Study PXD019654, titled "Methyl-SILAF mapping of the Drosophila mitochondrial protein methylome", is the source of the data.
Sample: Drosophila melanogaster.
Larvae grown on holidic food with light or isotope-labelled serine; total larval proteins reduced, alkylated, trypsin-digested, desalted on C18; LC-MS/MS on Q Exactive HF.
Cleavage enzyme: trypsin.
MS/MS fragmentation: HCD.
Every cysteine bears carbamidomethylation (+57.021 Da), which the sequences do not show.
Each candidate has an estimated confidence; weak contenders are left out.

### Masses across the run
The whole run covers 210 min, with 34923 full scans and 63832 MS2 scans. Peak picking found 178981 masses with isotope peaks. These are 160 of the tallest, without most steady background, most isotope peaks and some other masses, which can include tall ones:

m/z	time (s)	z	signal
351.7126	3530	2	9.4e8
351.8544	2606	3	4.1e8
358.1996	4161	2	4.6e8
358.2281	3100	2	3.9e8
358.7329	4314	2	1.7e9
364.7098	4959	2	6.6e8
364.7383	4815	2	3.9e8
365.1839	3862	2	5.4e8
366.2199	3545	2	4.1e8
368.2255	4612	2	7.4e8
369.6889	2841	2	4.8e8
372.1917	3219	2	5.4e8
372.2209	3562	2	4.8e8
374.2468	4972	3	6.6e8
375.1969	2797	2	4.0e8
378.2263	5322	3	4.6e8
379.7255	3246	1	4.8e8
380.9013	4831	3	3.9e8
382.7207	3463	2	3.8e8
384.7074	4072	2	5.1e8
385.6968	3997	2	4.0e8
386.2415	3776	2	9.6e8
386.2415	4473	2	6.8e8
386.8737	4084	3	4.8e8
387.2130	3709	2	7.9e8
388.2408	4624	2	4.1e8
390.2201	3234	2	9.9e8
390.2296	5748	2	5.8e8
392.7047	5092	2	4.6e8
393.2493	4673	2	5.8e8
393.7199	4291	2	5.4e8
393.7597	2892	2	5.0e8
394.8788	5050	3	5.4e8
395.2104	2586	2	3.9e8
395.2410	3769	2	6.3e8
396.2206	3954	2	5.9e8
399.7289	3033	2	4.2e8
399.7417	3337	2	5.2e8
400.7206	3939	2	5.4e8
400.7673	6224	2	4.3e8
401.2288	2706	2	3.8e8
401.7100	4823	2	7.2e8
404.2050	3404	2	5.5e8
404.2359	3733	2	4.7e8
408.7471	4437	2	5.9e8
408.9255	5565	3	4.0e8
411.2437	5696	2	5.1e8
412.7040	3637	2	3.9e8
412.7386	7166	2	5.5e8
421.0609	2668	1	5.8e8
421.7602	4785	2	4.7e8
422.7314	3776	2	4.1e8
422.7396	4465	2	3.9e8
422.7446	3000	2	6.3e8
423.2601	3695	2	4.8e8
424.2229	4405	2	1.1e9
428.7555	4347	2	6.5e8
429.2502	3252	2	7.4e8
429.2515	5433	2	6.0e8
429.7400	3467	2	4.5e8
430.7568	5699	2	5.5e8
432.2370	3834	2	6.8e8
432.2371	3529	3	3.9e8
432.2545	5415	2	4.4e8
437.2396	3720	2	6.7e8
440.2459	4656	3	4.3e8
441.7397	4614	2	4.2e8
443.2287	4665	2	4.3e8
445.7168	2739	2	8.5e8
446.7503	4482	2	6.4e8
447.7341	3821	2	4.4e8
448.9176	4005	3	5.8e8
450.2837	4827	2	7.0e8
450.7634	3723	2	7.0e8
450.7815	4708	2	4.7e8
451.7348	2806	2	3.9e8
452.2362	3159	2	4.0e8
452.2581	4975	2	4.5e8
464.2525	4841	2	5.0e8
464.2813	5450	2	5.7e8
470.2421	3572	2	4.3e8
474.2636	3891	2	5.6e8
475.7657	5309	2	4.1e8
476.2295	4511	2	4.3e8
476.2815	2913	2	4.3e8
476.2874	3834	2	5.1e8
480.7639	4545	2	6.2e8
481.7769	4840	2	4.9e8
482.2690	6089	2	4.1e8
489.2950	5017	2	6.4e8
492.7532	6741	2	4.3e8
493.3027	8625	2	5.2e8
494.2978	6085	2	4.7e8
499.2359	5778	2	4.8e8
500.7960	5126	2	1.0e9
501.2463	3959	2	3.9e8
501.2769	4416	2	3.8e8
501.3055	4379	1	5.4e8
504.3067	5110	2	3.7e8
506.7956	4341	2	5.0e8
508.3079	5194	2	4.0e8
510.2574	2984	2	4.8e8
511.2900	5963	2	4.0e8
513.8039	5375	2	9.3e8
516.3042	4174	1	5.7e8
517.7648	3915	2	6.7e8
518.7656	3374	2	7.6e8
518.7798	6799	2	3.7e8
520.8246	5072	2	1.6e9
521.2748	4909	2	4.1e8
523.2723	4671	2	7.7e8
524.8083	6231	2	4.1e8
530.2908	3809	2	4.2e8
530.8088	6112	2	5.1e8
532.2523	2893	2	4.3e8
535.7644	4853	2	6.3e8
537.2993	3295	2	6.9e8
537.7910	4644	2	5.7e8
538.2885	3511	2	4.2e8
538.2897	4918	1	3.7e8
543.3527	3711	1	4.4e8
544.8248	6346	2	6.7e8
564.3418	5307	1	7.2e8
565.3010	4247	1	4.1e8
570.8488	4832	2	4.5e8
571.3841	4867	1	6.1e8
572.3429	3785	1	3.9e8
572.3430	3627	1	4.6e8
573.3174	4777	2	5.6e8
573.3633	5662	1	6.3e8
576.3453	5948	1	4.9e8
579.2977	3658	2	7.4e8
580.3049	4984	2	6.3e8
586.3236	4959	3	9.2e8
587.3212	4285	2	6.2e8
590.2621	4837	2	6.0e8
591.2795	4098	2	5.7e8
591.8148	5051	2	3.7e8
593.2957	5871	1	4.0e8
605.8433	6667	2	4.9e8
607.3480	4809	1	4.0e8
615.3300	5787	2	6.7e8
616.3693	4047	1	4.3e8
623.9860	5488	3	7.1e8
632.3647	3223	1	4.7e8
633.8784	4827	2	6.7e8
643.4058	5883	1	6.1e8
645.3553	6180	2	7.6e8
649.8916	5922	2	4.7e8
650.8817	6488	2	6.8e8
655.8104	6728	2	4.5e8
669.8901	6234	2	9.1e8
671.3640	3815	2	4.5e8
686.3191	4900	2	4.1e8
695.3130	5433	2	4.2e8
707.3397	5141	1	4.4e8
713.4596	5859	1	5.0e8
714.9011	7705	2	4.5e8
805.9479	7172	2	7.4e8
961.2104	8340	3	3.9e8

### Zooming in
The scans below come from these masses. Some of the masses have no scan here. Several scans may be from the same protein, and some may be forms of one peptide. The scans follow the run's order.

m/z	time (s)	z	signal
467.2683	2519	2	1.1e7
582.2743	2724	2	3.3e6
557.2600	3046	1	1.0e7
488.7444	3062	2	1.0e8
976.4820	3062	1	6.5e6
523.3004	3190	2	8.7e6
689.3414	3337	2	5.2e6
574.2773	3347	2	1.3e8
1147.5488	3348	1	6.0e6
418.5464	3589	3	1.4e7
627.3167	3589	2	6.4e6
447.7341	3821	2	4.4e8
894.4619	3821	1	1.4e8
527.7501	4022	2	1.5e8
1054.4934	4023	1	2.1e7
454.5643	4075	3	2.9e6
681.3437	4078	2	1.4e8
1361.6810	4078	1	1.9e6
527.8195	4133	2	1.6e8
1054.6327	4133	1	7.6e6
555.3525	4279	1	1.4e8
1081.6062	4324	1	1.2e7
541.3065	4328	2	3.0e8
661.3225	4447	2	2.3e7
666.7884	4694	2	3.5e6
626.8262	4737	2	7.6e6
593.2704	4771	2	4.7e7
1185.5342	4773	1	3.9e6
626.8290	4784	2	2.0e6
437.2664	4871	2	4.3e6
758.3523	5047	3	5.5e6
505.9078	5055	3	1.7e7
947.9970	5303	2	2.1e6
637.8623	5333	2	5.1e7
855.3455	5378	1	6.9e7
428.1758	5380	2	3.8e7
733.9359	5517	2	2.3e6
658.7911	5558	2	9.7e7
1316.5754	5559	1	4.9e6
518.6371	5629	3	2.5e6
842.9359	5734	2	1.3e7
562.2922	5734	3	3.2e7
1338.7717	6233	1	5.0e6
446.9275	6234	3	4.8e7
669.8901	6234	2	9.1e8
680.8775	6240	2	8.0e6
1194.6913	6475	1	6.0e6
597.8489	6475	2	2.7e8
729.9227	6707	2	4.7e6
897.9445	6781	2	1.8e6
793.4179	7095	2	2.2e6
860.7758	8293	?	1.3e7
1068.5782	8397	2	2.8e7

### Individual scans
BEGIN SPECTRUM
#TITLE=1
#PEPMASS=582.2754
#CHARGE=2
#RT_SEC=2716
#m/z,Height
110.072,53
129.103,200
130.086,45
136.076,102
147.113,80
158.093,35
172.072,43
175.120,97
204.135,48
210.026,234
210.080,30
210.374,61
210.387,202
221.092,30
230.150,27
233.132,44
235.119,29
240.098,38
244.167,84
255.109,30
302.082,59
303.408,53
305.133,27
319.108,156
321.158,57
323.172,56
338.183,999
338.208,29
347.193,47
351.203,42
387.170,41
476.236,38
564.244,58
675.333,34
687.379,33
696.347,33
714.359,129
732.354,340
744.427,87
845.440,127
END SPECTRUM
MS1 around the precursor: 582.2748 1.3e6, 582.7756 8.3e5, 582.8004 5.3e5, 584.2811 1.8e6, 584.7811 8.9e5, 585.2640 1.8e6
Best candidate: GNM[Oxidation]IGAQEAEK
Confidence in the match: 0.99
Source protein: Probable enoyl-CoA hydratase, mitochondrial (Echs1, Q7JR58)
Annotation: 129.103: y(1)-H2O; 130.086: y(1)-NH3; 147.113: y(1); 172.072: b(2); 255.109: b(3)-CH4SO; 302.082: b(3)-NH3; 319.108: b(3); 347.193: y(3); 476.236: y(4); 675.333: y(6); 732.354: y(7); 845.440: y(8)

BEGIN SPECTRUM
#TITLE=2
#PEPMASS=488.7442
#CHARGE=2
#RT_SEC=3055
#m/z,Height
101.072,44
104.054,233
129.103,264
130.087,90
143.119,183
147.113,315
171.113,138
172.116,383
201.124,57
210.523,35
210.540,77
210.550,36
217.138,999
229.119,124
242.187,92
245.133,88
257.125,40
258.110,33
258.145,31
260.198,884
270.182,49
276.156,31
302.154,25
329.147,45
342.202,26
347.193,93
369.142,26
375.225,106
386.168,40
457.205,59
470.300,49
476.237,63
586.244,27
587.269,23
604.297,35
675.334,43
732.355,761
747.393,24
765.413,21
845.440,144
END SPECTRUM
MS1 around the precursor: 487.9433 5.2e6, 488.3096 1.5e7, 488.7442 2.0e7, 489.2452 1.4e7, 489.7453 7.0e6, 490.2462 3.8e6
Relative to scan 1, this peptide measures about 187.06 Da lighter. Shared peaks include that scan's y(1), y(3), y(4), y(6), y(7) and y(8).
Best candidate: MIGAQEAEK
Confidence in the match: 0.99
Source protein: Probable enoyl-CoA hydratase, mitochondrial (Echs1, Q7JR58)
Annotation: 101.072: immonium Q; 104.054: immonium M; 129.103: y(1)-H2O; 130.087: y(1)-NH3; 143.119: IG-CO internal; 147.113: y(1); 171.113: IG internal; 217.138: a(2); 245.133: b(2); 257.125: GAQ internal; 258.110: QE internal; 258.145: y(2)-H2O; 276.156: y(2); 302.154: b(3); 329.147: AQE internal; 347.193: y(3); 386.168: GAQE internal; 476.237: y(4); 587.269: y(5)-NH3; 604.297: y(5); 675.334: y(6); 732.355: y(7); 845.440: y(8)

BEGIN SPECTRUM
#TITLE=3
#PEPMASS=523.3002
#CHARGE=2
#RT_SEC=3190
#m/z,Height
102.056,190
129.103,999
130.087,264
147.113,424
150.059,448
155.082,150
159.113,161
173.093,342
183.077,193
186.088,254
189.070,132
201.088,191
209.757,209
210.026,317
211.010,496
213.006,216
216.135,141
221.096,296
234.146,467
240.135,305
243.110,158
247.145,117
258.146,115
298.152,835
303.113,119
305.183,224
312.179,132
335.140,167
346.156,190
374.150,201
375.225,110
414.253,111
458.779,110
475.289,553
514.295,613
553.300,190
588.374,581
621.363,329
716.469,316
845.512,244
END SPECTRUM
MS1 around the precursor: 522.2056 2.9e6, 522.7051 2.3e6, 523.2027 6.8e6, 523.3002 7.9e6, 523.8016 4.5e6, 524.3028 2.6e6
Best candidate: EAEKLGLASK
Confidence in the match: 0.99
Source protein: Probable enoyl-CoA hydratase, mitochondrial (Echs1, Q7JR58)
Annotation: 102.056: a(1); 129.103: y(1)-H2O; 130.087: y(1)-NH3; 147.113: y(1); 173.093: a(2); 183.077: b(2)-H2O; 201.088: b(2); 216.135: y(2)-H2O; 234.146: y(2); 240.135: EK-H2O internal; 258.146: EK internal; 305.183: y(3); 414.253: y(8)-H2O^2+; 458.779: y(9)^2+; 475.289: y(5); 514.295: precursor-H2O^2+; 553.300: b(5)-H2O; 588.374: y(6); 716.469: y(7); 845.512: y(8)

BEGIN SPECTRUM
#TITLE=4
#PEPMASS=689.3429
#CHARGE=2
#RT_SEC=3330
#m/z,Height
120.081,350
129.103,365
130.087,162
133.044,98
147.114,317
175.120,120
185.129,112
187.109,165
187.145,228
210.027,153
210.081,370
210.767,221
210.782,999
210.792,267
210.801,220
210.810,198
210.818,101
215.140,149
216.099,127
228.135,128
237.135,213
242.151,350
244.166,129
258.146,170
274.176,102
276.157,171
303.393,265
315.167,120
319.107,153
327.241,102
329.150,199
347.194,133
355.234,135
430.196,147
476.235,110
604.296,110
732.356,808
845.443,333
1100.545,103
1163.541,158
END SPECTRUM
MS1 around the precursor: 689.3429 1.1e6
Against scan 1, this peptide measures about 214.13 Da heavier. Recurring here: scan 1's y(1), y(3), y(4), y(7) and y(8).
Best candidate: LTGNM[Oxidation]IGAQEAEK
Confidence in the match: 0.99
Source protein: Probable enoyl-CoA hydratase, mitochondrial (Echs1, Q7JR58)
Annotation: 129.103: y(1)-H2O; 130.087: y(1)-NH3; 147.114: y(1); 187.145: a(2); 215.140: b(2); 242.151: IGA internal; 244.166: a(3); 258.146: y(2)-H2O; 276.157: y(2); 319.107: GNM[Oxidation] internal; 347.194: y(3); 476.235: y(4); 604.296: y(5); 732.356: y(7); 845.443: y(8); 1163.541: y(11)

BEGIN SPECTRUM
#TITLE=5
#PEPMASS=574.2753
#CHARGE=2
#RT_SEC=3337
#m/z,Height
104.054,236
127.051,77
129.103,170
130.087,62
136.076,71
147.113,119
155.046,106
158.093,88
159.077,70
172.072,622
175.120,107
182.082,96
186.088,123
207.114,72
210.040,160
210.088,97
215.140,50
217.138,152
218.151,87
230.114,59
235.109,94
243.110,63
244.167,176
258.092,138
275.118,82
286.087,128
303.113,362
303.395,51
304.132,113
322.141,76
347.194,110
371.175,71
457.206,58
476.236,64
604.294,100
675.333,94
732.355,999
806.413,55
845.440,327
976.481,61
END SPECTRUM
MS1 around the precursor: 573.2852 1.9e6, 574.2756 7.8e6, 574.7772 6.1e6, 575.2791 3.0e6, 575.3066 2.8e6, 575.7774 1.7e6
Compared with scan 1, the neutral mass is about 16.00 Da lighter. Shared peaks include that scan's b(2), y(1), y(3), y(4), y(6), y(7) and y(8). Shifted by that mass: scan 1's b(3) to 303.113.
Best candidate: GNMIGAQEAEK
Confidence in the match: 0.99
Source protein: Probable enoyl-CoA hydratase, mitochondrial (Echs1, Q7JR58)
Annotation: 104.054: immonium M; 129.103: y(1)-H2O; 130.087: y(1)-NH3; 147.113: y(1); 155.046: b(2)-NH3; 172.072: b(2); 275.118: a(3); 286.087: b(3)-NH3; 303.113: b(3); 347.194: y(3); 476.236: y(4); 604.294: y(5); 675.333: y(6); 732.355: y(7); 845.440: y(8); 976.481: y(9)

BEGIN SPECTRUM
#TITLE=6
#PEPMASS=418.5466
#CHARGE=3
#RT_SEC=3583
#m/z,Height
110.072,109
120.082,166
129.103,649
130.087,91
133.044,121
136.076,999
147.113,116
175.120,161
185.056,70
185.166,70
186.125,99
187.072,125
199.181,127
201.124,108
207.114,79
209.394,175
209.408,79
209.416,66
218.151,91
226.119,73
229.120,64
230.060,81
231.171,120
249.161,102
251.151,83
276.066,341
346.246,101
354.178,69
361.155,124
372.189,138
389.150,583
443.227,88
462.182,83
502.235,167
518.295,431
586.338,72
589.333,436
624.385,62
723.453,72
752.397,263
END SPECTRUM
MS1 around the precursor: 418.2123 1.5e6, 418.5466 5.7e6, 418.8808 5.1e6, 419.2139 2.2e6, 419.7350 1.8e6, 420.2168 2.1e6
Best candidate: CDIIYAGDKAK
Confidence in the match: 0.99
Source protein: Probable enoyl-CoA hydratase, mitochondrial (Echs1, Q7JR58)
Annotation: 129.103: y(1)-H2O; 130.087: y(1)-NH3; 133.044: a(1); 136.076: immonium Y; 147.113: y(1); 201.124: y(2)-NH3; 218.151: y(2); 229.120: DI internal; 276.066: b(2); 346.246: y(3); 361.155: a(3); 372.189: AGDK internal; 389.150: b(3); 502.235: b(4); 518.295: y(5); 589.333: y(6); 752.397: y(7)

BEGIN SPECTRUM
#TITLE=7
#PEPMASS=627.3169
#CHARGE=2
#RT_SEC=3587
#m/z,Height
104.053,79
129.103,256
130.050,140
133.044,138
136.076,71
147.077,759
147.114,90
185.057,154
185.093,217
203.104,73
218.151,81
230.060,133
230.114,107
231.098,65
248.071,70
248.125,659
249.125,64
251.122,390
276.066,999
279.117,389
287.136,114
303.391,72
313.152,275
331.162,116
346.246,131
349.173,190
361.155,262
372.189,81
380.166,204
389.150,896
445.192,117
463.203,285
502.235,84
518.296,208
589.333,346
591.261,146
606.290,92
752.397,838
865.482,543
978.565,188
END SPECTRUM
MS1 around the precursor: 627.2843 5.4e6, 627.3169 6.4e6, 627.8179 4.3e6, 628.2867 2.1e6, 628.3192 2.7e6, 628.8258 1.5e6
Same neutral mass as scan 6, in a different charge state and at about the same time. The peaks in common include scan 6's b(3), b(4), y(1), y(2), y(3), y(5), y(6) and y(7).
Best candidate: CDIIYAGDKAK
Confidence in the match: 0.99
Source protein: Probable enoyl-CoA hydratase, mitochondrial (Echs1, Q7JR58)
Annotation: 129.103: y(1)-H2O; 133.044: a(1); 136.076: immonium Y; 147.114: y(1); 218.151: y(2); 248.071: a(2); 276.066: b(2); 346.246: y(3); 361.155: a(3); 372.189: AGDK internal; 389.150: b(3); 502.235: b(4); 518.296: y(5); 589.333: y(6); 752.397: y(7); 865.482: y(8); 978.565: y(9)

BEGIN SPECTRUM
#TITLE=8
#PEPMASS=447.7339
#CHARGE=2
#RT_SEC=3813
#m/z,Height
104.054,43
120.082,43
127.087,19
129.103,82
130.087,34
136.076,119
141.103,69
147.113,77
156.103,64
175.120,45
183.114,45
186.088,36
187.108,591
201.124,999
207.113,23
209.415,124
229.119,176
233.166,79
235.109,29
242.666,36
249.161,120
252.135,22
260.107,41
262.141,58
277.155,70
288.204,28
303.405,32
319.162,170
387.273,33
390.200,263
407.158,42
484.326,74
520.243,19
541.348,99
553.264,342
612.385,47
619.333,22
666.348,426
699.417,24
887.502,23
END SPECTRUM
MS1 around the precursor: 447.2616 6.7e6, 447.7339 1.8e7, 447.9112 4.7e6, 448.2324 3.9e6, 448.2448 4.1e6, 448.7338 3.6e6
Best candidate: DIIYAGDK
Confidence in the match: 0.99
Source protein: Probable enoyl-CoA hydratase, mitochondrial (Echs1, Q7JR58)
Annotation: 129.103: y(1)-H2O; 130.087: y(1)-NH3; 136.076: immonium Y; 147.113: y(1); 201.124: a(2); 207.113: YA-CO internal; 229.119: b(2); 235.109: YA internal; 249.161: IY-CO internal; 262.141: y(2); 277.155: IY internal; 319.162: y(3); 390.200: y(4); 407.158: YAGD internal; 553.264: y(5); 666.348: y(6)

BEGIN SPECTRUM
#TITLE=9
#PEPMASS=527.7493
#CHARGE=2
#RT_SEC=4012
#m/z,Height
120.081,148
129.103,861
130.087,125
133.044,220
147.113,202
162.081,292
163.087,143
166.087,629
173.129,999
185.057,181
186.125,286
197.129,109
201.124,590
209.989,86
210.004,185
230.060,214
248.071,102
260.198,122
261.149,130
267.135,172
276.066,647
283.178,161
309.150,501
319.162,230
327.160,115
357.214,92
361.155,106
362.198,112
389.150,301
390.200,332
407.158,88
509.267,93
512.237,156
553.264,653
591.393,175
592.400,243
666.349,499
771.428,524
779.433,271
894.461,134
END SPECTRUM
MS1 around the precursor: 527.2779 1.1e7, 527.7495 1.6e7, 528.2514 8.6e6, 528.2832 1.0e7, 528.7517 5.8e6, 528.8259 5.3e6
Against scan 8, the neutral mass is about 160.03 Da heavier. Recurring here: that scan's y(1), y(3), y(4), y(5) and y(6). Shifted by that mass: that scan's b(2) to 389.150 (b(3) here).
Best candidate: CDIIYAGDK
Confidence in the match: 0.99
Source protein: Probable enoyl-CoA hydratase, mitochondrial (Echs1, Q7JR58)
Annotation: 129.103: y(1)-H2O; 130.087: y(1)-NH3; 133.044: a(1); 147.113: y(1); 248.071: a(2); 276.066: b(2); 319.162: y(3); 361.155: a(3); 389.150: b(3); 390.200: y(4); 407.158: YAGD internal; 553.264: y(5); 666.349: y(6); 779.433: y(7); 894.461: y(8)

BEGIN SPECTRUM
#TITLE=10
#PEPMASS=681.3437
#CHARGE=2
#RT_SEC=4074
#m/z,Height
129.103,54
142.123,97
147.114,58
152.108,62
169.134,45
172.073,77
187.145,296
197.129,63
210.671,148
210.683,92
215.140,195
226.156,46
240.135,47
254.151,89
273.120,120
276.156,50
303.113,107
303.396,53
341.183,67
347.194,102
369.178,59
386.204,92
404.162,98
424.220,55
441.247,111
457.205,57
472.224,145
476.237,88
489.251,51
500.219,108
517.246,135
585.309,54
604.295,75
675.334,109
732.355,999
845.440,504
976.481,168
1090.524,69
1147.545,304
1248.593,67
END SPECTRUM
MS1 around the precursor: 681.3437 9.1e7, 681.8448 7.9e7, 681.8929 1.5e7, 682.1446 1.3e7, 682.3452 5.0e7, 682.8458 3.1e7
Compared with scan 4, the neutral mass is about 16.00 Da lighter. Shared peaks include that scan's b(2), y(1), y(2), y(3), y(4), y(5), y(7) and y(8). Shifted by that mass: that scan's y(11) to 1147.545.
Best candidate: LTGNMIGAQEAEK
Confidence in the match: 0.99
Source protein: Probable enoyl-CoA hydratase, mitochondrial (Echs1, Q7JR58)
Annotation: 129.103: y(1)-H2O; 147.114: y(1); 172.073: GN internal; 187.145: a(2); 197.129: b(2)-H2O; 215.140: b(2); 254.151: b(3)-H2O; 273.120: TGN internal; 276.156: y(2); 303.113: GNM internal; 347.194: y(3); 369.178: b(4)-NH3; 386.204: b(4); 404.162: TGNM internal; 476.237: y(4); 489.251: a(5); 500.219: b(5)-NH3; 517.246: b(5); 604.295: y(5); 675.334: y(6); 732.355: y(7); 845.440: y(8); 976.481: y(9); 1090.524: y(10); 1147.545: y(11); 1248.593: y(12)

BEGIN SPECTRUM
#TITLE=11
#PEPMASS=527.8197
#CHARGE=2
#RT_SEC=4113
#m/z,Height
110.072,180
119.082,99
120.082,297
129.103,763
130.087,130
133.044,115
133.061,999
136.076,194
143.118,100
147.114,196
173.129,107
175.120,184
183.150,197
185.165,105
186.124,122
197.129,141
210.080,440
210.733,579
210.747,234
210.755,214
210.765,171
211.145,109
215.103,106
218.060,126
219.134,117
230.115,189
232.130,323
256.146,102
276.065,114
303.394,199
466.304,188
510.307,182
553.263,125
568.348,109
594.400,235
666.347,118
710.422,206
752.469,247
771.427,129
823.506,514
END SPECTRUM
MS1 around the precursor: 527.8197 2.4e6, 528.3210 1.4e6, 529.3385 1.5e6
Best candidate: TQKPIIAAVN
Confidence in the match: 0.99
Source protein: Probable enoyl-CoA hydratase, mitochondrial (Echs1, Q7JR58)
Annotation: 133.061: y(1); 215.103: y(2)-NH3; 230.115: b(2); 232.130: y(2); 466.304: PIIAA internal; 568.348: b(5); 752.469: b(7); 823.506: b(8)

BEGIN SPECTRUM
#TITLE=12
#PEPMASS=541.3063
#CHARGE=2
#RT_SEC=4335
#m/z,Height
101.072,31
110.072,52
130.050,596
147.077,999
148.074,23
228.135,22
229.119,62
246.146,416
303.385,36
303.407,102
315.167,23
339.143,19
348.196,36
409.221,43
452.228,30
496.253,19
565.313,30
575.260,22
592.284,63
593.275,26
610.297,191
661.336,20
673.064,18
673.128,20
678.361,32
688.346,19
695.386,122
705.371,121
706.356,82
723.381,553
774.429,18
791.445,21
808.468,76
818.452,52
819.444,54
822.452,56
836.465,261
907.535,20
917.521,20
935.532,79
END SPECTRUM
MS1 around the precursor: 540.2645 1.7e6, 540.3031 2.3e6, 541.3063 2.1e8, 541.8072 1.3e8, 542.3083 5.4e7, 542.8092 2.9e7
Best candidate: IGTHSNLIVQ
Confidence in the match: 0.99
Source protein: Probable enoyl-CoA hydratase, mitochondrial (Echs1, Q7JR58)
Annotation: 101.072: immonium Q; 110.072: immonium H; 130.050: y(1)-NH3; 147.077: y(1); 228.135: y(2)-H2O; 229.119: y(2)-NH3; 246.146: y(2); 315.167: SNL internal; 339.143: HSN internal; 409.221: b(4); 452.228: HSNL internal; 496.253: b(5); 592.284: b(6)-H2O; 593.275: b(6)-NH3; 610.297: b(6); 695.386: a(7); 705.371: b(7)-H2O; 706.356: b(7)-NH3; 723.381: b(7); 808.468: a(8); 818.452: b(8)-H2O; 819.444: b(8)-NH3; 836.465: b(8); 907.535: a(9); 917.521: b(9)-H2O; 935.532: b(9)

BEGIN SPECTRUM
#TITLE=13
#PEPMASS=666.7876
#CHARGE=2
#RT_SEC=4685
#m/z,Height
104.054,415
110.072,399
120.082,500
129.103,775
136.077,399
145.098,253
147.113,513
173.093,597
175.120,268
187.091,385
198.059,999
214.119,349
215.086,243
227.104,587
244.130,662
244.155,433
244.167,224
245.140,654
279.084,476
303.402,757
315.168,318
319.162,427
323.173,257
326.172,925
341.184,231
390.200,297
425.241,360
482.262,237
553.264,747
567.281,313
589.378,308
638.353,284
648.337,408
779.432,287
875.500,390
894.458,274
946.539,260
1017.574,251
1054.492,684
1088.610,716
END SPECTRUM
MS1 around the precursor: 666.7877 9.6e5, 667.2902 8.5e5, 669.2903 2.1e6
Relative to scan 9, the neutral mass is about 278.08 Da heavier. Recurring here: scan 9's y(1), y(3), y(4), y(5), y(7) and y(8).
Best candidate: M[Oxidation]MCDIIYAGDK
Confidence in the match: 0.55
Close rivals: MM[Oxidation]CDIIYAGDK, 0.40
These differ only in where the modification sits.
Source protein: Probable enoyl-CoA hydratase, mitochondrial (Echs1, Q7JR58)
Annotation, taking the likeliest candidate: 104.054: immonium M; 129.103: y(1)-H2O; 136.077: immonium Y; 147.113: y(1); 215.086: b(2)-CH4SO; 244.130: y(2)-H2O; 279.084: b(2); 319.162: y(3); 390.200: y(4); 553.264: y(5); 648.337: y(6)-H2O; 779.432: y(7); 894.458: y(8); 1054.492: y(9)

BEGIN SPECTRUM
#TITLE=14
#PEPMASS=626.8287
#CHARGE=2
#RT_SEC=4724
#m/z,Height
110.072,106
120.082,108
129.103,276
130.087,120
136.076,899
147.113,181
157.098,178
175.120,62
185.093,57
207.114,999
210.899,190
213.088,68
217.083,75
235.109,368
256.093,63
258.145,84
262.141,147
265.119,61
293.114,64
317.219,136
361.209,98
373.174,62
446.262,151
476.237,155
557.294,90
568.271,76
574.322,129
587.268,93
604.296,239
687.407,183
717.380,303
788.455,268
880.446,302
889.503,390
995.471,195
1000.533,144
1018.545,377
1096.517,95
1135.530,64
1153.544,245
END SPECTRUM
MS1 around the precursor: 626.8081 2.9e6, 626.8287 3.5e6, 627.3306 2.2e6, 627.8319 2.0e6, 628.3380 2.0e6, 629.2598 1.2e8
Best candidate: AYETTLQEGLK
Confidence in the match: 0.99
Source protein: Probable enoyl-CoA hydratase, mitochondrial (Echs1, Q7JR58)
Annotation: 129.103: y(1)-H2O; 130.087: y(1)-NH3; 136.076: immonium Y; 147.113: y(1); 207.114: a(2); 235.109: b(2); 265.119: YE-CO internal; 293.114: YE internal; 317.219: y(3); 446.262: y(4); 557.294: y(5)-NH3; 574.322: y(5); 687.407: y(6); 788.455: y(7); 889.503: y(8); 1000.533: y(9)-H2O; 1018.545: y(9)

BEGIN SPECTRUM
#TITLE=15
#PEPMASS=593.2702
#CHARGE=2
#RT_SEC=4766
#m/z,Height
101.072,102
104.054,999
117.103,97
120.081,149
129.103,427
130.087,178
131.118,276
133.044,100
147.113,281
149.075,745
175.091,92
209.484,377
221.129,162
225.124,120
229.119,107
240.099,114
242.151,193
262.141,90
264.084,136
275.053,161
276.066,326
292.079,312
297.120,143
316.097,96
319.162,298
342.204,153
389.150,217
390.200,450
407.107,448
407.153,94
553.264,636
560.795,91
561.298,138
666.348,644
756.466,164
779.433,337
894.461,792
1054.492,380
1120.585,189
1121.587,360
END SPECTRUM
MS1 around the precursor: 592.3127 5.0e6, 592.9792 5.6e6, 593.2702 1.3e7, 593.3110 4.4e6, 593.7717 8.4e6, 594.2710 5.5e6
Against scan 9, the neutral mass is about 131.04 Da heavier. The peaks in common include that scan's y(1), y(3), y(4), y(5), y(6), y(7) and y(8). Shifted by that mass: scan 9's b(2) to 407.107 (b(3) here).
Best candidate: MCDIIYAGDK
Confidence in the match: 0.99
Source protein: Probable enoyl-CoA hydratase, mitochondrial (Echs1, Q7JR58)
Annotation: 104.054: immonium M; 129.103: y(1)-H2O; 130.087: y(1)-NH3; 133.044: immonium C(cam); 147.113: y(1); 229.119: DI internal; 262.141: y(2); 264.084: a(2); 276.066: CD internal; 292.079: b(2); 319.162: y(3); 342.204: DII internal; 389.150: CDI internal; 390.200: y(4); 407.107: b(3); 553.264: y(5); 666.348: y(6); 779.433: y(7); 894.461: y(8); 1054.492: y(9)

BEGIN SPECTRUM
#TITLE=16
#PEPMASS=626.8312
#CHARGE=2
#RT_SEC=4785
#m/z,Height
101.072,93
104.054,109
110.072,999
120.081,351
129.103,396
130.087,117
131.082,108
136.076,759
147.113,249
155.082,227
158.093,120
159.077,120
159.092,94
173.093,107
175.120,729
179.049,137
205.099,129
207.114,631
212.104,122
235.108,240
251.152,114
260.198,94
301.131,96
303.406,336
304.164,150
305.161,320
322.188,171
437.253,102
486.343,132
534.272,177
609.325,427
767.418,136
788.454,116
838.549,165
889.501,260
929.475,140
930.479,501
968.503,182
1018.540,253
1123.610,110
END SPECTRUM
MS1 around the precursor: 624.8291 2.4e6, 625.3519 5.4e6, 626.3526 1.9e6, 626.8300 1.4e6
The same precursor as scan 14. The peaks in common include that scan's b(2), y(1), y(7), y(8) and y(9).
Best candidate: AYETTLQEGLK
Confidence in the match: 0.90
Source protein: Probable enoyl-CoA hydratase, mitochondrial (Echs1, Q7JR58)
Annotation: 101.072: immonium Q; 129.103: y(1)-H2O; 130.087: y(1)-NH3; 136.076: immonium Y; 147.113: y(1); 207.114: a(2); 235.108: b(2); 260.198: y(2); 788.454: y(7); 889.501: y(8); 1018.540: y(9)

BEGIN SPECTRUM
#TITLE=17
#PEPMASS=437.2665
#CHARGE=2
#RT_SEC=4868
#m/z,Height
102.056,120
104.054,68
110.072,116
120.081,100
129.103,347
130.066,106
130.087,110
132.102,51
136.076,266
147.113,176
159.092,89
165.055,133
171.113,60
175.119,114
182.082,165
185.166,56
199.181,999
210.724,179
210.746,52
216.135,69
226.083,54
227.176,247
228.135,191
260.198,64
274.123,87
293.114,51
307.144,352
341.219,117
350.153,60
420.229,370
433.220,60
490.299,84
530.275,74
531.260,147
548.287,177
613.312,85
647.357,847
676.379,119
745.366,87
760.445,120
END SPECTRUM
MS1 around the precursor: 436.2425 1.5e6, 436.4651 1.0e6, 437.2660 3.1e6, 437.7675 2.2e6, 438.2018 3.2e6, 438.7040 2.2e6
Best candidate: LIVQLCK
Confidence in the match: 0.99
Source protein: Probable enoyl-CoA hydratase, mitochondrial (Echs1, Q7JR58)
Annotation: 129.103: y(1)-H2O; 130.087: y(1)-NH3; 147.113: y(1); 199.181: a(2); 227.176: b(2); 228.135: VQ internal; 274.123: LC internal; 307.144: y(2); 341.219: IVQ internal; 420.229: y(3); 530.275: y(4)-H2O; 531.260: y(4)-NH3; 548.287: y(4); 647.357: y(5); 760.445: y(6)

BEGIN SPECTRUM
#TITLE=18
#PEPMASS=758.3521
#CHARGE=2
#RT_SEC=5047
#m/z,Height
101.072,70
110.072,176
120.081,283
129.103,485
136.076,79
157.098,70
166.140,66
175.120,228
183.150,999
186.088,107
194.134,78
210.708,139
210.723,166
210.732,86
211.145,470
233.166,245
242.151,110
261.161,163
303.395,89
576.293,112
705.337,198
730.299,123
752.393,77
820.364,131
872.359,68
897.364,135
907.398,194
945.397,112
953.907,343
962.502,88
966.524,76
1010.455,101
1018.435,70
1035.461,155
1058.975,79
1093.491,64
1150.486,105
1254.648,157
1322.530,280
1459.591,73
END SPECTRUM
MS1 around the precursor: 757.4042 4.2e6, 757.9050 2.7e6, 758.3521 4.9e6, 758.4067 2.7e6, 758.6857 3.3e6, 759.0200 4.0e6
Best candidate: MMCDIIYAGDKAK
Confidence in the match: 0.60
Close rivals: something else, 0.40
Source protein: Probable enoyl-CoA hydratase, mitochondrial (Echs1, Q7JR58), if the peptide is right
Annotation: 129.103: y(1)-H2O; 136.076: immonium Y; 752.393: y(7)

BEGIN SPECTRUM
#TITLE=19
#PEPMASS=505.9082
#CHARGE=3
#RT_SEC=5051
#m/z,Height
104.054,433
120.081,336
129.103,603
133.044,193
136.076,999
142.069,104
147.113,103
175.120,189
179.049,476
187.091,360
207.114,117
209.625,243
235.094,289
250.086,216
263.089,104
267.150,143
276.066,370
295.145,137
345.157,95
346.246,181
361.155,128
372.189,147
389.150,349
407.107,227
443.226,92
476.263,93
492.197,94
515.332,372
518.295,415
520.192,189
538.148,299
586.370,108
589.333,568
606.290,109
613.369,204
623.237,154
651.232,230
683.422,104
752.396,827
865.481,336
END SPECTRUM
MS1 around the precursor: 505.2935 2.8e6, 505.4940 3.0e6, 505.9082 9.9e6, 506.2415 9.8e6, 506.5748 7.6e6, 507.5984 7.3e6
Relative to scan 7, the neutral mass is about 262.08 Da heavier. Shared peaks include that scan's y(1), y(3), y(5), y(6), y(7) and y(8). Moved by the same mass: that scan's b(2) to 538.148 (b(4) here), b(3) to 651.232 (b(5) here).
Best candidate: MMCDIIYAGDKAK
Confidence in the match: 0.99
Source protein: Probable enoyl-CoA hydratase, mitochondrial (Echs1, Q7JR58)
Annotation: 104.054: immonium M; 129.103: y(1)-H2O; 133.044: immonium C(cam); 136.076: immonium Y; 147.113: y(1); 235.094: a(2); 263.089: b(2); 276.066: CD internal; 346.246: y(3); 372.189: AGDK internal; 389.150: CDI internal; 407.107: MCD internal; 518.295: y(5); 520.192: MCDI internal; 538.148: b(4); 589.333: y(6); 623.237: a(5); 651.232: b(5); 752.396: y(7); 865.481: y(8)

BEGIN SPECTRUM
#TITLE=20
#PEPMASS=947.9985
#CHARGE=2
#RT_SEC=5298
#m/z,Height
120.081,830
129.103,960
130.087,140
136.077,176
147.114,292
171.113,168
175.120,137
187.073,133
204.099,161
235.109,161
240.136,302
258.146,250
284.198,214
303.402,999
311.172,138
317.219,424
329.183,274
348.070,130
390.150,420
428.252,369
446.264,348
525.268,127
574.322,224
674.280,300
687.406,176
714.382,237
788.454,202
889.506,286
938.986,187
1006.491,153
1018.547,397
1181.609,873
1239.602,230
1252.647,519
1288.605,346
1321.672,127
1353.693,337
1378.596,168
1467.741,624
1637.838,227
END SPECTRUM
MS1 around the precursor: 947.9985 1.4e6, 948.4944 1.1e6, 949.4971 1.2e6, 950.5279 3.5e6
Compared with scan 16, this peptide measures about 642.33 Da heavier. Recurring here: that scan's y(1), y(7), y(8) and y(9).
Best candidate: KEAVNTAYETTLQEGLK
Confidence in the match: 0.99
Source protein: Probable enoyl-CoA hydratase, mitochondrial (Echs1, Q7JR58)
Annotation: 129.103: y(1)-H2O; 130.087: y(1)-NH3; 136.077: immonium Y; 147.114: y(1); 171.113: AV internal; 187.073: EG internal; 235.109: AY internal; 240.136: b(2)-H2O; 258.146: b(2); 311.172: b(3)-H2O; 317.219: y(3); 329.183: b(3); 428.252: b(4); 446.264: y(4); 525.268: b(5)-NH3; 574.322: y(5); 687.406: y(6); 714.382: b(7); 788.454: y(7); 889.506: y(8); 938.986: precursor-H2O^2+; 1006.491: b(9); 1018.547: y(9); 1181.609: y(10); 1252.647: y(11); 1321.672: b(12); 1353.693: y(12); 1467.741: y(13); 1637.838: y(15)

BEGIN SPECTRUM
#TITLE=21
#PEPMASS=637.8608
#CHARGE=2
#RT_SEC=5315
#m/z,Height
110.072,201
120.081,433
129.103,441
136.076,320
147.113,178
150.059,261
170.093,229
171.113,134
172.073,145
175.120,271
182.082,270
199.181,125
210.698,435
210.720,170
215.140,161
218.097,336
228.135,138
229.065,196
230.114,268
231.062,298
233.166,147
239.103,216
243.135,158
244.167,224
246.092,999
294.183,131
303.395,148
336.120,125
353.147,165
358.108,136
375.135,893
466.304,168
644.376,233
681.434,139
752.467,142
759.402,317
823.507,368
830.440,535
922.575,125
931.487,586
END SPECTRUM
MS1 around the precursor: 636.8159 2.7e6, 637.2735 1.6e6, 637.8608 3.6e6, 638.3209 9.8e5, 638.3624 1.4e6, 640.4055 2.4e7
Relative to scan 11, this peptide measures about 220.08 Da heavier. Recurring here: scan 11's b(2), b(7) and b(8). Shifted by that mass: that scan's y(1) to 353.147 (y(3) here).
Best candidate: TQKPIIAAVNGY
Confidence in the match: 0.99
Source protein: Probable enoyl-CoA hydratase, mitochondrial (Echs1, Q7JR58)
Annotation: 136.076: immonium Y; 182.082: y(1); 230.114: b(2); 239.103: y(2); 336.120: y(3)-NH3; 353.147: y(3); 681.434: b(6); 752.467: b(7); 823.507: b(8); 922.575: b(9)

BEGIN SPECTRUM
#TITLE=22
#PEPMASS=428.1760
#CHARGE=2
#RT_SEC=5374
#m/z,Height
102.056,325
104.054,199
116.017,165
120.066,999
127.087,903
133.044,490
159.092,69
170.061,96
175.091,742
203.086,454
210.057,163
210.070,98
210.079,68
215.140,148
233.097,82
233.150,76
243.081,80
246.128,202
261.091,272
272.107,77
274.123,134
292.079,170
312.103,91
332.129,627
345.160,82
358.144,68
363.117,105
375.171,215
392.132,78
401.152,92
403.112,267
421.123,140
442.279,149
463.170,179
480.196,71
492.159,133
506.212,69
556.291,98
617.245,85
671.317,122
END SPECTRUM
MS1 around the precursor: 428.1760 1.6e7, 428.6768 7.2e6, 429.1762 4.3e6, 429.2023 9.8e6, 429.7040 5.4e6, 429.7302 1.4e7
Best candidate: AMEMCLT
Confidence in the match: 0.98
Source protein: Probable enoyl-CoA hydratase, mitochondrial (Echs1, Q7JR58)
Annotation: 102.056: y(1)-H2O; 104.054: immonium M; 120.066: y(1); 133.044: immonium C(cam); 175.091: a(2); 203.086: b(2); 215.140: y(2)-H2O; 233.097: ME-CO internal; 233.150: y(2); 243.081: ME-H2O internal; 246.128: CL-CO internal; 261.091: ME internal; 274.123: CL internal; 292.079: MC internal; 332.129: b(3); 375.171: y(3)-H2O; 392.132: MEM internal; 403.112: EMC-H2O internal; 421.123: EMC internal; 463.170: b(4); 506.212: y(4)-H2O

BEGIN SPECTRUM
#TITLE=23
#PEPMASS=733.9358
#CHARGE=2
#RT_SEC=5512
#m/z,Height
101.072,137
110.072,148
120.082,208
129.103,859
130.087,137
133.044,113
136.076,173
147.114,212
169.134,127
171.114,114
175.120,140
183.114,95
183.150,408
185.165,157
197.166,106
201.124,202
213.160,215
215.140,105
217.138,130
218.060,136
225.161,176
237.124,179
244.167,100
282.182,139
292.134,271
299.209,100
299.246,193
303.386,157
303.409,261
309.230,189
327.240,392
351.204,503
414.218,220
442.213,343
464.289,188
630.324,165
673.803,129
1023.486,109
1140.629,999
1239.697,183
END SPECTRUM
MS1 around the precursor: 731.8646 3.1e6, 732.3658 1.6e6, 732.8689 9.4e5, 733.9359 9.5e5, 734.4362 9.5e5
Best candidate: KVVPADQLLGEAVK
Confidence in the match: 0.60
Close rivals: something else, 0.40
Source protein: Probable enoyl-CoA hydratase, mitochondrial (Echs1, Q7JR58), if the peptide is right
Annotation: 101.072: immonium Q; 129.103: y(1)-H2O; 130.087: y(1)-NH3; 147.114: y(1); 299.209: y(3)-H2O; 299.246: a(3); 309.230: b(3)-H2O; 327.240: b(3); 1140.629: y(11); 1239.697: y(12)

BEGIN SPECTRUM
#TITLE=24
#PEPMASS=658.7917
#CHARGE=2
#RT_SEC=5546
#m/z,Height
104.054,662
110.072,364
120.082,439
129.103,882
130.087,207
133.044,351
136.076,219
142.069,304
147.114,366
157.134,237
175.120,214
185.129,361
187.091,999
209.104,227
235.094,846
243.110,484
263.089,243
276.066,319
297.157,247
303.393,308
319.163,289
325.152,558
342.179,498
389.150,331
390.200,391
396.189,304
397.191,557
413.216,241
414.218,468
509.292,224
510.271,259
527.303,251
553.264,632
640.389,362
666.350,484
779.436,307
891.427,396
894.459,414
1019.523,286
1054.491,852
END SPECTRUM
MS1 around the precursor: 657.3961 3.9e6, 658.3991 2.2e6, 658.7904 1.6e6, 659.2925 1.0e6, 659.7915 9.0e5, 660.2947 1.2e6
Compared with scan 15, this peptide measures about 131.04 Da heavier. The peaks in common include that scan's y(1), y(3), y(4), y(5), y(6), y(7), y(8) and y(9).
Best candidate: MMCDIIYAGDK
Confidence in the match: 0.99
Source protein: Probable enoyl-CoA hydratase, mitochondrial (Echs1, Q7JR58)
Annotation: 104.054: immonium M; 129.103: y(1)-H2O; 130.087: y(1)-NH3; 133.044: immonium C(cam); 136.076: immonium Y; 147.114: y(1); 235.094: a(2); 263.089: b(2); 319.163: y(3); 389.150: CDI internal; 390.200: y(4); 553.264: y(5); 666.350: y(6); 779.436: y(7); 894.459: y(8); 1054.491: y(9)

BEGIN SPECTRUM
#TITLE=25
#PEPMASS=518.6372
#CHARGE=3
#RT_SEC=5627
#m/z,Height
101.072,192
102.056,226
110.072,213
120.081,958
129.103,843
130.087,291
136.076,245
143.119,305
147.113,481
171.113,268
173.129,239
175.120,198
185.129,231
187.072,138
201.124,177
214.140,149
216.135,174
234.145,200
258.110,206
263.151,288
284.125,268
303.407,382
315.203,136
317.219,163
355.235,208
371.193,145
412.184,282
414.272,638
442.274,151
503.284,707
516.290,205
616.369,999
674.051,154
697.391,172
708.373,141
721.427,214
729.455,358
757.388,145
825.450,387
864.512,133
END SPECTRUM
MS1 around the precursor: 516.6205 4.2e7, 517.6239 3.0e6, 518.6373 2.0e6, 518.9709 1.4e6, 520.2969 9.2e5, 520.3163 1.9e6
Best candidate: SKVVPADQLLGEAVK
Confidence in the match: 0.99
Source protein: Probable enoyl-CoA hydratase, mitochondrial (Echs1, Q7JR58)
Annotation: 101.072: immonium Q; 102.056: immonium E; 129.103: y(1)-H2O; 130.087: y(1)-NH3; 147.113: y(1); 216.135: b(2); 258.110: GEA internal; 284.125: PAD internal; 315.203: b(3); 317.219: y(3); 355.235: QLL internal; 371.193: LGEA internal; 412.184: PADQ internal; 414.272: b(4); 503.284: y(5); 616.369: y(6); 697.391: b(7); 729.455: y(7); 825.450: b(8)

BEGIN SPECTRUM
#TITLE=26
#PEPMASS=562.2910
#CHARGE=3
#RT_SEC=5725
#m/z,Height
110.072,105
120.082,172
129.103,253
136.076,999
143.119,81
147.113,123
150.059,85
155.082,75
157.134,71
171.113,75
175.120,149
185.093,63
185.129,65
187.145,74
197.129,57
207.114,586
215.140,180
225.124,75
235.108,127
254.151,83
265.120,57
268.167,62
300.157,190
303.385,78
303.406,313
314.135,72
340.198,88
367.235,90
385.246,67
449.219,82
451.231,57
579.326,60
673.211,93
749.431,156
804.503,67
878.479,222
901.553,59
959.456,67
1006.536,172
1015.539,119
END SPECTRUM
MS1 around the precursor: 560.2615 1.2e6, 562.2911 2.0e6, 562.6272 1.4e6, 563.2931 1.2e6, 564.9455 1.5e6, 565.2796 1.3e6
Compared with scan 14, this peptide measures about 432.21 Da heavier. Recurring here: scan 14's b(2). Moved by the same mass: that scan's y(1) to 579.326 (y(4) here), y(3) to 749.431 (y(6) here), y(4) to 878.479 (y(7) here), y(5) to 1006.536 (y(8) here).
Best candidate: AYETTLQEGLKFER
Confidence in the match: 0.99
Source protein: Probable enoyl-CoA hydratase, mitochondrial (Echs1, Q7JR58)
Annotation: 120.082: immonium F; 136.076: immonium Y; 143.119: GL-CO internal; 171.113: GL internal; 175.120: y(1); 187.145: TL-CO internal; 197.129: TL-H2O internal; 207.114: a(2); 215.140: TL internal; 235.108: b(2); 300.157: EGL internal; 451.231: y(3); 579.326: y(4); 749.431: y(6); 878.479: y(7); 1006.536: y(8)

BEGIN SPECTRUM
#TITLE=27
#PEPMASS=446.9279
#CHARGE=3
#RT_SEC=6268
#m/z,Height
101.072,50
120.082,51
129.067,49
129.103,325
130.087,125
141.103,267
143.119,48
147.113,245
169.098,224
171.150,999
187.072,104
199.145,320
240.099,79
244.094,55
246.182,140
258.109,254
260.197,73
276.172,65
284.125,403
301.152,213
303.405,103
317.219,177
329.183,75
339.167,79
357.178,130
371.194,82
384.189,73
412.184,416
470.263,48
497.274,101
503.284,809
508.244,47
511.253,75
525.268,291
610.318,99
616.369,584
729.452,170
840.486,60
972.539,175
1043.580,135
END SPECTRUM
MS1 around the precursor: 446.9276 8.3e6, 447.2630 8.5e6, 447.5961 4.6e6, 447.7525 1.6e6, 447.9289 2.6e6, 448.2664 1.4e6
Relative to scan 25, this peptide measures about 215.13 Da lighter. The peaks in common include that scan's y(1), y(3), y(5), y(6) and y(7). Moved by the same mass: scan 25's b(4) to 199.145 (b(2) here), b(8) to 610.318 (b(6) here).
Best candidate: VVPADQLLGEAVK
Confidence in the match: 0.99
Source protein: Probable enoyl-CoA hydratase, mitochondrial (Echs1, Q7JR58)
Annotation: 101.072: immonium Q; 129.103: y(1)-H2O; 130.087: y(1)-NH3; 141.103: PA-CO internal; 147.113: y(1); 169.098: PA internal; 171.150: a(2); 187.072: AD internal; 199.145: b(2); 240.099: GEA-H2O internal; 244.094: DQ internal; 246.182: y(2); 258.109: GEA internal; 284.125: PAD internal; 317.219: y(3); 357.178: DQL internal; 371.194: LGEA internal; 412.184: PADQ internal; 470.263: DQLL internal; 503.284: y(5); 525.268: PADQL internal; 610.318: b(6); 616.369: y(6); 729.452: y(7); 840.486: y(8)-NH3; 972.539: y(9); 1043.580: y(10)

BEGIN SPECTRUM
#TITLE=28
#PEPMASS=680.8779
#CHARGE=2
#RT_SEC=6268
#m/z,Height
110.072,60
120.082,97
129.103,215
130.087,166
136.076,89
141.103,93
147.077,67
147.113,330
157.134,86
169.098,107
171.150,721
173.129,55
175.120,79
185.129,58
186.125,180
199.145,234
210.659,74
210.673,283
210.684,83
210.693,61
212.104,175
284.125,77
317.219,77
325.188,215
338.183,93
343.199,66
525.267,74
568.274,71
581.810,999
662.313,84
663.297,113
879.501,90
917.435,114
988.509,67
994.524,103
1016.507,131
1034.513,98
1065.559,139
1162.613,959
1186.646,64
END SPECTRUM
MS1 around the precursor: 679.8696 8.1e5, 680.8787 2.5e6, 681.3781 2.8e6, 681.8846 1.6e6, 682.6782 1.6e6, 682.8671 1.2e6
Compared with scan 27, the neutral mass is about 21.98 Da heavier. The peaks in common include that scan's b(2), y(1) and y(3). Shifted by that mass: that scan's y(5) to 525.267, y(9) to 994.524, y(10) to 1065.559.
Best candidate: VVPADQLLGEAVK with a sodium ion in place of a proton (+21.982 Da); the site is not settled
Confidence in the match: 0.90
Source protein: Probable enoyl-CoA hydratase, mitochondrial (Echs1, Q7JR58)
Annotation: 129.103: y(1)-H2O; 130.087: y(1)-NH3; 141.103: PA-CO internal; 147.113: y(1); 169.098: PA internal; 171.150: a(2); 199.145: b(2); 284.125: PAD internal; 317.219: y(3); 525.267: y(5); 581.810: y(11)^2+; 879.501: y(8); 994.524: y(9); 1065.559: y(10); 1162.613: y(11)

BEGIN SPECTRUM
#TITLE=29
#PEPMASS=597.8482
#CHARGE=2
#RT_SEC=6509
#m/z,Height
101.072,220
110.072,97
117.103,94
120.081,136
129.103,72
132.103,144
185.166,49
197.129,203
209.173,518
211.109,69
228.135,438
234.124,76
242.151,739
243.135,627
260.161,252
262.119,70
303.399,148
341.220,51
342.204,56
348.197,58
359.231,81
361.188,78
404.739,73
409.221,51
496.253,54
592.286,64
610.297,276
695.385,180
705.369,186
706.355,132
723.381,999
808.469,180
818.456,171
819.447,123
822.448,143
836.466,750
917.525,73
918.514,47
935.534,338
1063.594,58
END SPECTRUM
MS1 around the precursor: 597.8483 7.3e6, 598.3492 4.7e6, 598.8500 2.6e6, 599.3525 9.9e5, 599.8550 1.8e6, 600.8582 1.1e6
Against scan 12, this peptide measures about 113.08 Da heavier. The peaks in common include that scan's b(4), b(5), b(6), b(7), b(8) and b(9). Moved by the same mass: that scan's y(1) to 260.161 (y(2) here), y(2) to 359.231 (y(3) here).
Best candidate: IGTHSNLIVQL
Confidence in the match: 0.99
Source protein: Probable enoyl-CoA hydratase, mitochondrial (Echs1, Q7JR58)
Annotation: 101.072: immonium Q; 110.072: immonium H; 132.103: y(1); 228.135: NL internal; 242.151: y(2)-H2O; 243.135: y(2)-NH3; 260.161: y(2); 341.220: y(3)-H2O; 342.204: y(3)-NH3; 359.231: y(3); 409.221: b(4); 496.253: b(5); 592.286: b(6)-H2O; 610.297: b(6); 695.385: a(7); 705.369: b(7)-H2O; 706.355: b(7)-NH3; 723.381: b(7); 808.469: a(8); 818.456: b(8)-H2O; 819.447: b(8)-NH3; 836.466: b(8); 917.525: b(9)-H2O; 918.514: b(9)-NH3; 935.534: b(9); 1063.594: b(10)

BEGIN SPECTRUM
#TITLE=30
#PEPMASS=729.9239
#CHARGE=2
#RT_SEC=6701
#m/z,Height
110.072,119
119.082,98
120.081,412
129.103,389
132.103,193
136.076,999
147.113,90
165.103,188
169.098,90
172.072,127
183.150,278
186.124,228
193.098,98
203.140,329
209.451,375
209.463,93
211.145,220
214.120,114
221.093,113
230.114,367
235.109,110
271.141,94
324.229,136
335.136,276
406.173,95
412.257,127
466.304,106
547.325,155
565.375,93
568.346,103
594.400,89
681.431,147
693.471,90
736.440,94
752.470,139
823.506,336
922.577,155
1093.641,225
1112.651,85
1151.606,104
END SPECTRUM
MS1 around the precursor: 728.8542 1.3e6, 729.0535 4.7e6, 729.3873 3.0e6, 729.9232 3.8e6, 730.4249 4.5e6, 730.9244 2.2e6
Compared with scan 21, this peptide measures about 184.13 Da heavier. Shared peaks include scan 21's b(2), b(6), b(7), b(8) and b(9).
Best candidate: TQKPIIAAVNGYAL
Confidence in the match: 0.99
Source protein: Probable enoyl-CoA hydratase, mitochondrial (Echs1, Q7JR58)
Annotation: 132.103: y(1); 136.076: immonium Y; 172.072: NG internal; 183.150: PI-CO internal; 186.124: VN-CO internal; 193.098: GY-CO internal; 203.140: y(2); 211.145: PI internal; 214.120: VN internal; 221.093: GY internal; 230.114: b(2); 235.109: YA internal; 271.141: VNG internal; 324.229: PII internal; 335.136: NGY internal; 406.173: NGYA internal; 412.257: b(8)^2+; 466.304: PIIAA internal; 547.325: b(11)^2+; 565.375: PIIAAV internal; 568.346: b(5); 681.431: b(6); 752.470: b(7); 823.506: b(8); 922.577: b(9); 1093.641: b(11)

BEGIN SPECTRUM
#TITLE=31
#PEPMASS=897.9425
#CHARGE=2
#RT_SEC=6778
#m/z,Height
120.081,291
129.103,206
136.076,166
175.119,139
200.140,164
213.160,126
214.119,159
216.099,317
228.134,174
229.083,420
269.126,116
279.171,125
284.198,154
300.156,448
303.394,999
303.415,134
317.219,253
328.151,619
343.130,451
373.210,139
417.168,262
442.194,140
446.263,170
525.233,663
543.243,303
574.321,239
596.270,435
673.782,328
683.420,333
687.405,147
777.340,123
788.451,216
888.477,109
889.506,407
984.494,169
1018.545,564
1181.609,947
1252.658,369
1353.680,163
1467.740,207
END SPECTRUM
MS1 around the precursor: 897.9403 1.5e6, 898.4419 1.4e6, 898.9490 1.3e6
Compared with scan 20, the neutral mass is about 100.11 Da lighter. The peaks in common include that scan's y(6), y(7), y(8), y(9), y(10), y(11), y(12) and y(13).
Best candidate: [Formyl]-EAVNTAYETTLQEGLK
Confidence in the match: 0.90
Source protein: Probable enoyl-CoA hydratase, mitochondrial (Echs1, Q7JR58)
Annotation: 129.103: y(1)-H2O; 136.076: immonium Y; 214.119: VN internal; 216.099: NT internal; 229.083: b(2); 300.156: a(3); 317.219: y(3); 328.151: b(3); 442.194: b(4); 446.263: y(4); 525.233: b(5)-H2O; 543.243: b(5); 574.321: y(5); 596.270: b(6)-H2O; 687.405: y(6); 777.340: b(7); 788.451: y(7); 889.506: y(8); 1018.545: y(9); 1181.609: y(10); 1252.658: y(11); 1353.680: y(12); 1467.740: y(13)

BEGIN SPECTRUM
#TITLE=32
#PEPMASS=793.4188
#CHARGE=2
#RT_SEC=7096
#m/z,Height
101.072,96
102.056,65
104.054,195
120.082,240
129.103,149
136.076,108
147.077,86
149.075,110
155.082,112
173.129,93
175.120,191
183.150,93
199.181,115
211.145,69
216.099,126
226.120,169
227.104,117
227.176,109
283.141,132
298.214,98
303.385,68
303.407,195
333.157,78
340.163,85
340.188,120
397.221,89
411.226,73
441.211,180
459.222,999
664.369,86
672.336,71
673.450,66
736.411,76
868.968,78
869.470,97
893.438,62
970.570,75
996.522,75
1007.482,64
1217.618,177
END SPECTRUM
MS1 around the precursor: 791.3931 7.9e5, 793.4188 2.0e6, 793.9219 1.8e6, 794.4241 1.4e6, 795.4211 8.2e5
Best candidate: FGQPEIALGTIPGAGGT
Confidence in the match: 0.60
Close rivals: something else, 0.40
Source protein: Probable enoyl-CoA hydratase, mitochondrial (Echs1, Q7JR58), if the peptide is right
Annotation: 101.072: immonium Q; 102.056: y(1)-H2O; 120.082: immonium F; 216.099: y(3)-H2O; 226.120: PGA internal; 283.141: GQP internal; 298.214: IAL internal; 333.157: b(3); 340.163: PGAGG internal; 340.188: PEI internal; 411.226: PEIA internal; 441.211: y(6)-H2O; 459.222: y(6); 672.336: b(6); 996.522: b(10)-H2O

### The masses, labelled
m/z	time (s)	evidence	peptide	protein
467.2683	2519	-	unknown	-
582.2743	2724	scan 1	GNM[Oxidation]IGAQEAEK	Echs1
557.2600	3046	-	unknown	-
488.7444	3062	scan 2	MIGAQEAEK	Echs1
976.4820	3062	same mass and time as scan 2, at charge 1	MIGAQEAEK	Echs1
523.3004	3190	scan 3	EAEKLGLASK	Echs1
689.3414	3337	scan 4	LTGNM[Oxidation]IGAQEAEK	Echs1
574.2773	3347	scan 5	GNMIGAQEAEK	Echs1
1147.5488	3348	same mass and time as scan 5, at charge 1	GNMIGAQEAEK	Echs1
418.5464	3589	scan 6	CDIIYAGDKAK	Echs1
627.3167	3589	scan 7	CDIIYAGDKAK	Echs1
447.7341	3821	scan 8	DIIYAGDK	Echs1
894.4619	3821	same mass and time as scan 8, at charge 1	DIIYAGDK	Echs1
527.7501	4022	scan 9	CDIIYAGDK	Echs1
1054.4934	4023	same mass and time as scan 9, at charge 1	CDIIYAGDK	Echs1
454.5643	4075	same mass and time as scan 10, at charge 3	LTGNMIGAQEAEK	Echs1
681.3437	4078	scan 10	LTGNMIGAQEAEK	Echs1
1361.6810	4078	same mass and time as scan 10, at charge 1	LTGNMIGAQEAEK	Echs1
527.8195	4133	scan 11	TQKPIIAAVN	Echs1
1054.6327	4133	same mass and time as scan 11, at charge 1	TQKPIIAAVN	Echs1
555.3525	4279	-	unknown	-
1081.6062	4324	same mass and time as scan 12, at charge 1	IGTHSNLIVQ	Echs1
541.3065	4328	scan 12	IGTHSNLIVQ	Echs1
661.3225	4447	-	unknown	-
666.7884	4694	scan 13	M[Oxidation]MCDIIYAGDK (site uncertain)	Echs1
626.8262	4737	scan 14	AYETTLQEGLK	Echs1
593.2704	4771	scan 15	MCDIIYAGDK	Echs1
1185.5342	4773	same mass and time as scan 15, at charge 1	MCDIIYAGDK	Echs1
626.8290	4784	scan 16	AYETTLQEGLK	Echs1
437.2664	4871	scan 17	LIVQLCK	Echs1
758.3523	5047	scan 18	MMCDIIYAGDKAK (uncertain)	Echs1, if the peptide is right
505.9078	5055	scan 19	MMCDIIYAGDKAK	Echs1
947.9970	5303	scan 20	KEAVNTAYETTLQEGLK	Echs1
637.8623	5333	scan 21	TQKPIIAAVNGY	Echs1
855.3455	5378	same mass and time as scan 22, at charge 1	AMEMCLT	Echs1
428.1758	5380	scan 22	AMEMCLT	Echs1
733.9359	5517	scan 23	KVVPADQLLGEAVK (uncertain)	Echs1, if the peptide is right
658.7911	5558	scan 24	MMCDIIYAGDK	Echs1
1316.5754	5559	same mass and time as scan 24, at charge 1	MMCDIIYAGDK	Echs1
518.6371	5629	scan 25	SKVVPADQLLGEAVK	Echs1
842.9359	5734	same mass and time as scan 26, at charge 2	AYETTLQEGLKFER	Echs1
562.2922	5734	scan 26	AYETTLQEGLKFER	Echs1
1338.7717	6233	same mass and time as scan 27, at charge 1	VVPADQLLGEAVK	Echs1
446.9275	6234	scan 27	VVPADQLLGEAVK	Echs1
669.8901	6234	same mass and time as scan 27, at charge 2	VVPADQLLGEAVK	Echs1
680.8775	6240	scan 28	VVPADQLLGEAVK with a sodium ion in place of a proton (+21.982 Da); the site is not settled	Echs1
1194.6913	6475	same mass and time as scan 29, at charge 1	IGTHSNLIVQL	Echs1
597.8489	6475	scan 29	IGTHSNLIVQL	Echs1
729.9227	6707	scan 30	TQKPIIAAVNGYAL	Echs1
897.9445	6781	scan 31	[Formyl]-EAVNTAYETTLQEGLK	Echs1
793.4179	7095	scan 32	FGQPEIALGTIPGAGGT (uncertain)	Echs1, if the peptide is right
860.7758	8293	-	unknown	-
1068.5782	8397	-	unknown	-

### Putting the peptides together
- Scans 1, 2, 3, 4, 5, 6, 7, 8, 9, 10, 11, 12, 13, 14, 15, 16, 17, 19, 20, 21, 22, 24, 25, 26, 27, 28, 29, 30 and 31: 23 peptides of Probable enoyl-CoA hydratase, mitochondrial (Echs1, Q7JR58). These scans cover residues 131-144, 152-164, 193-229 and 234-265 of its 295 residues. Scans 18, 23 and 32 may belong here too.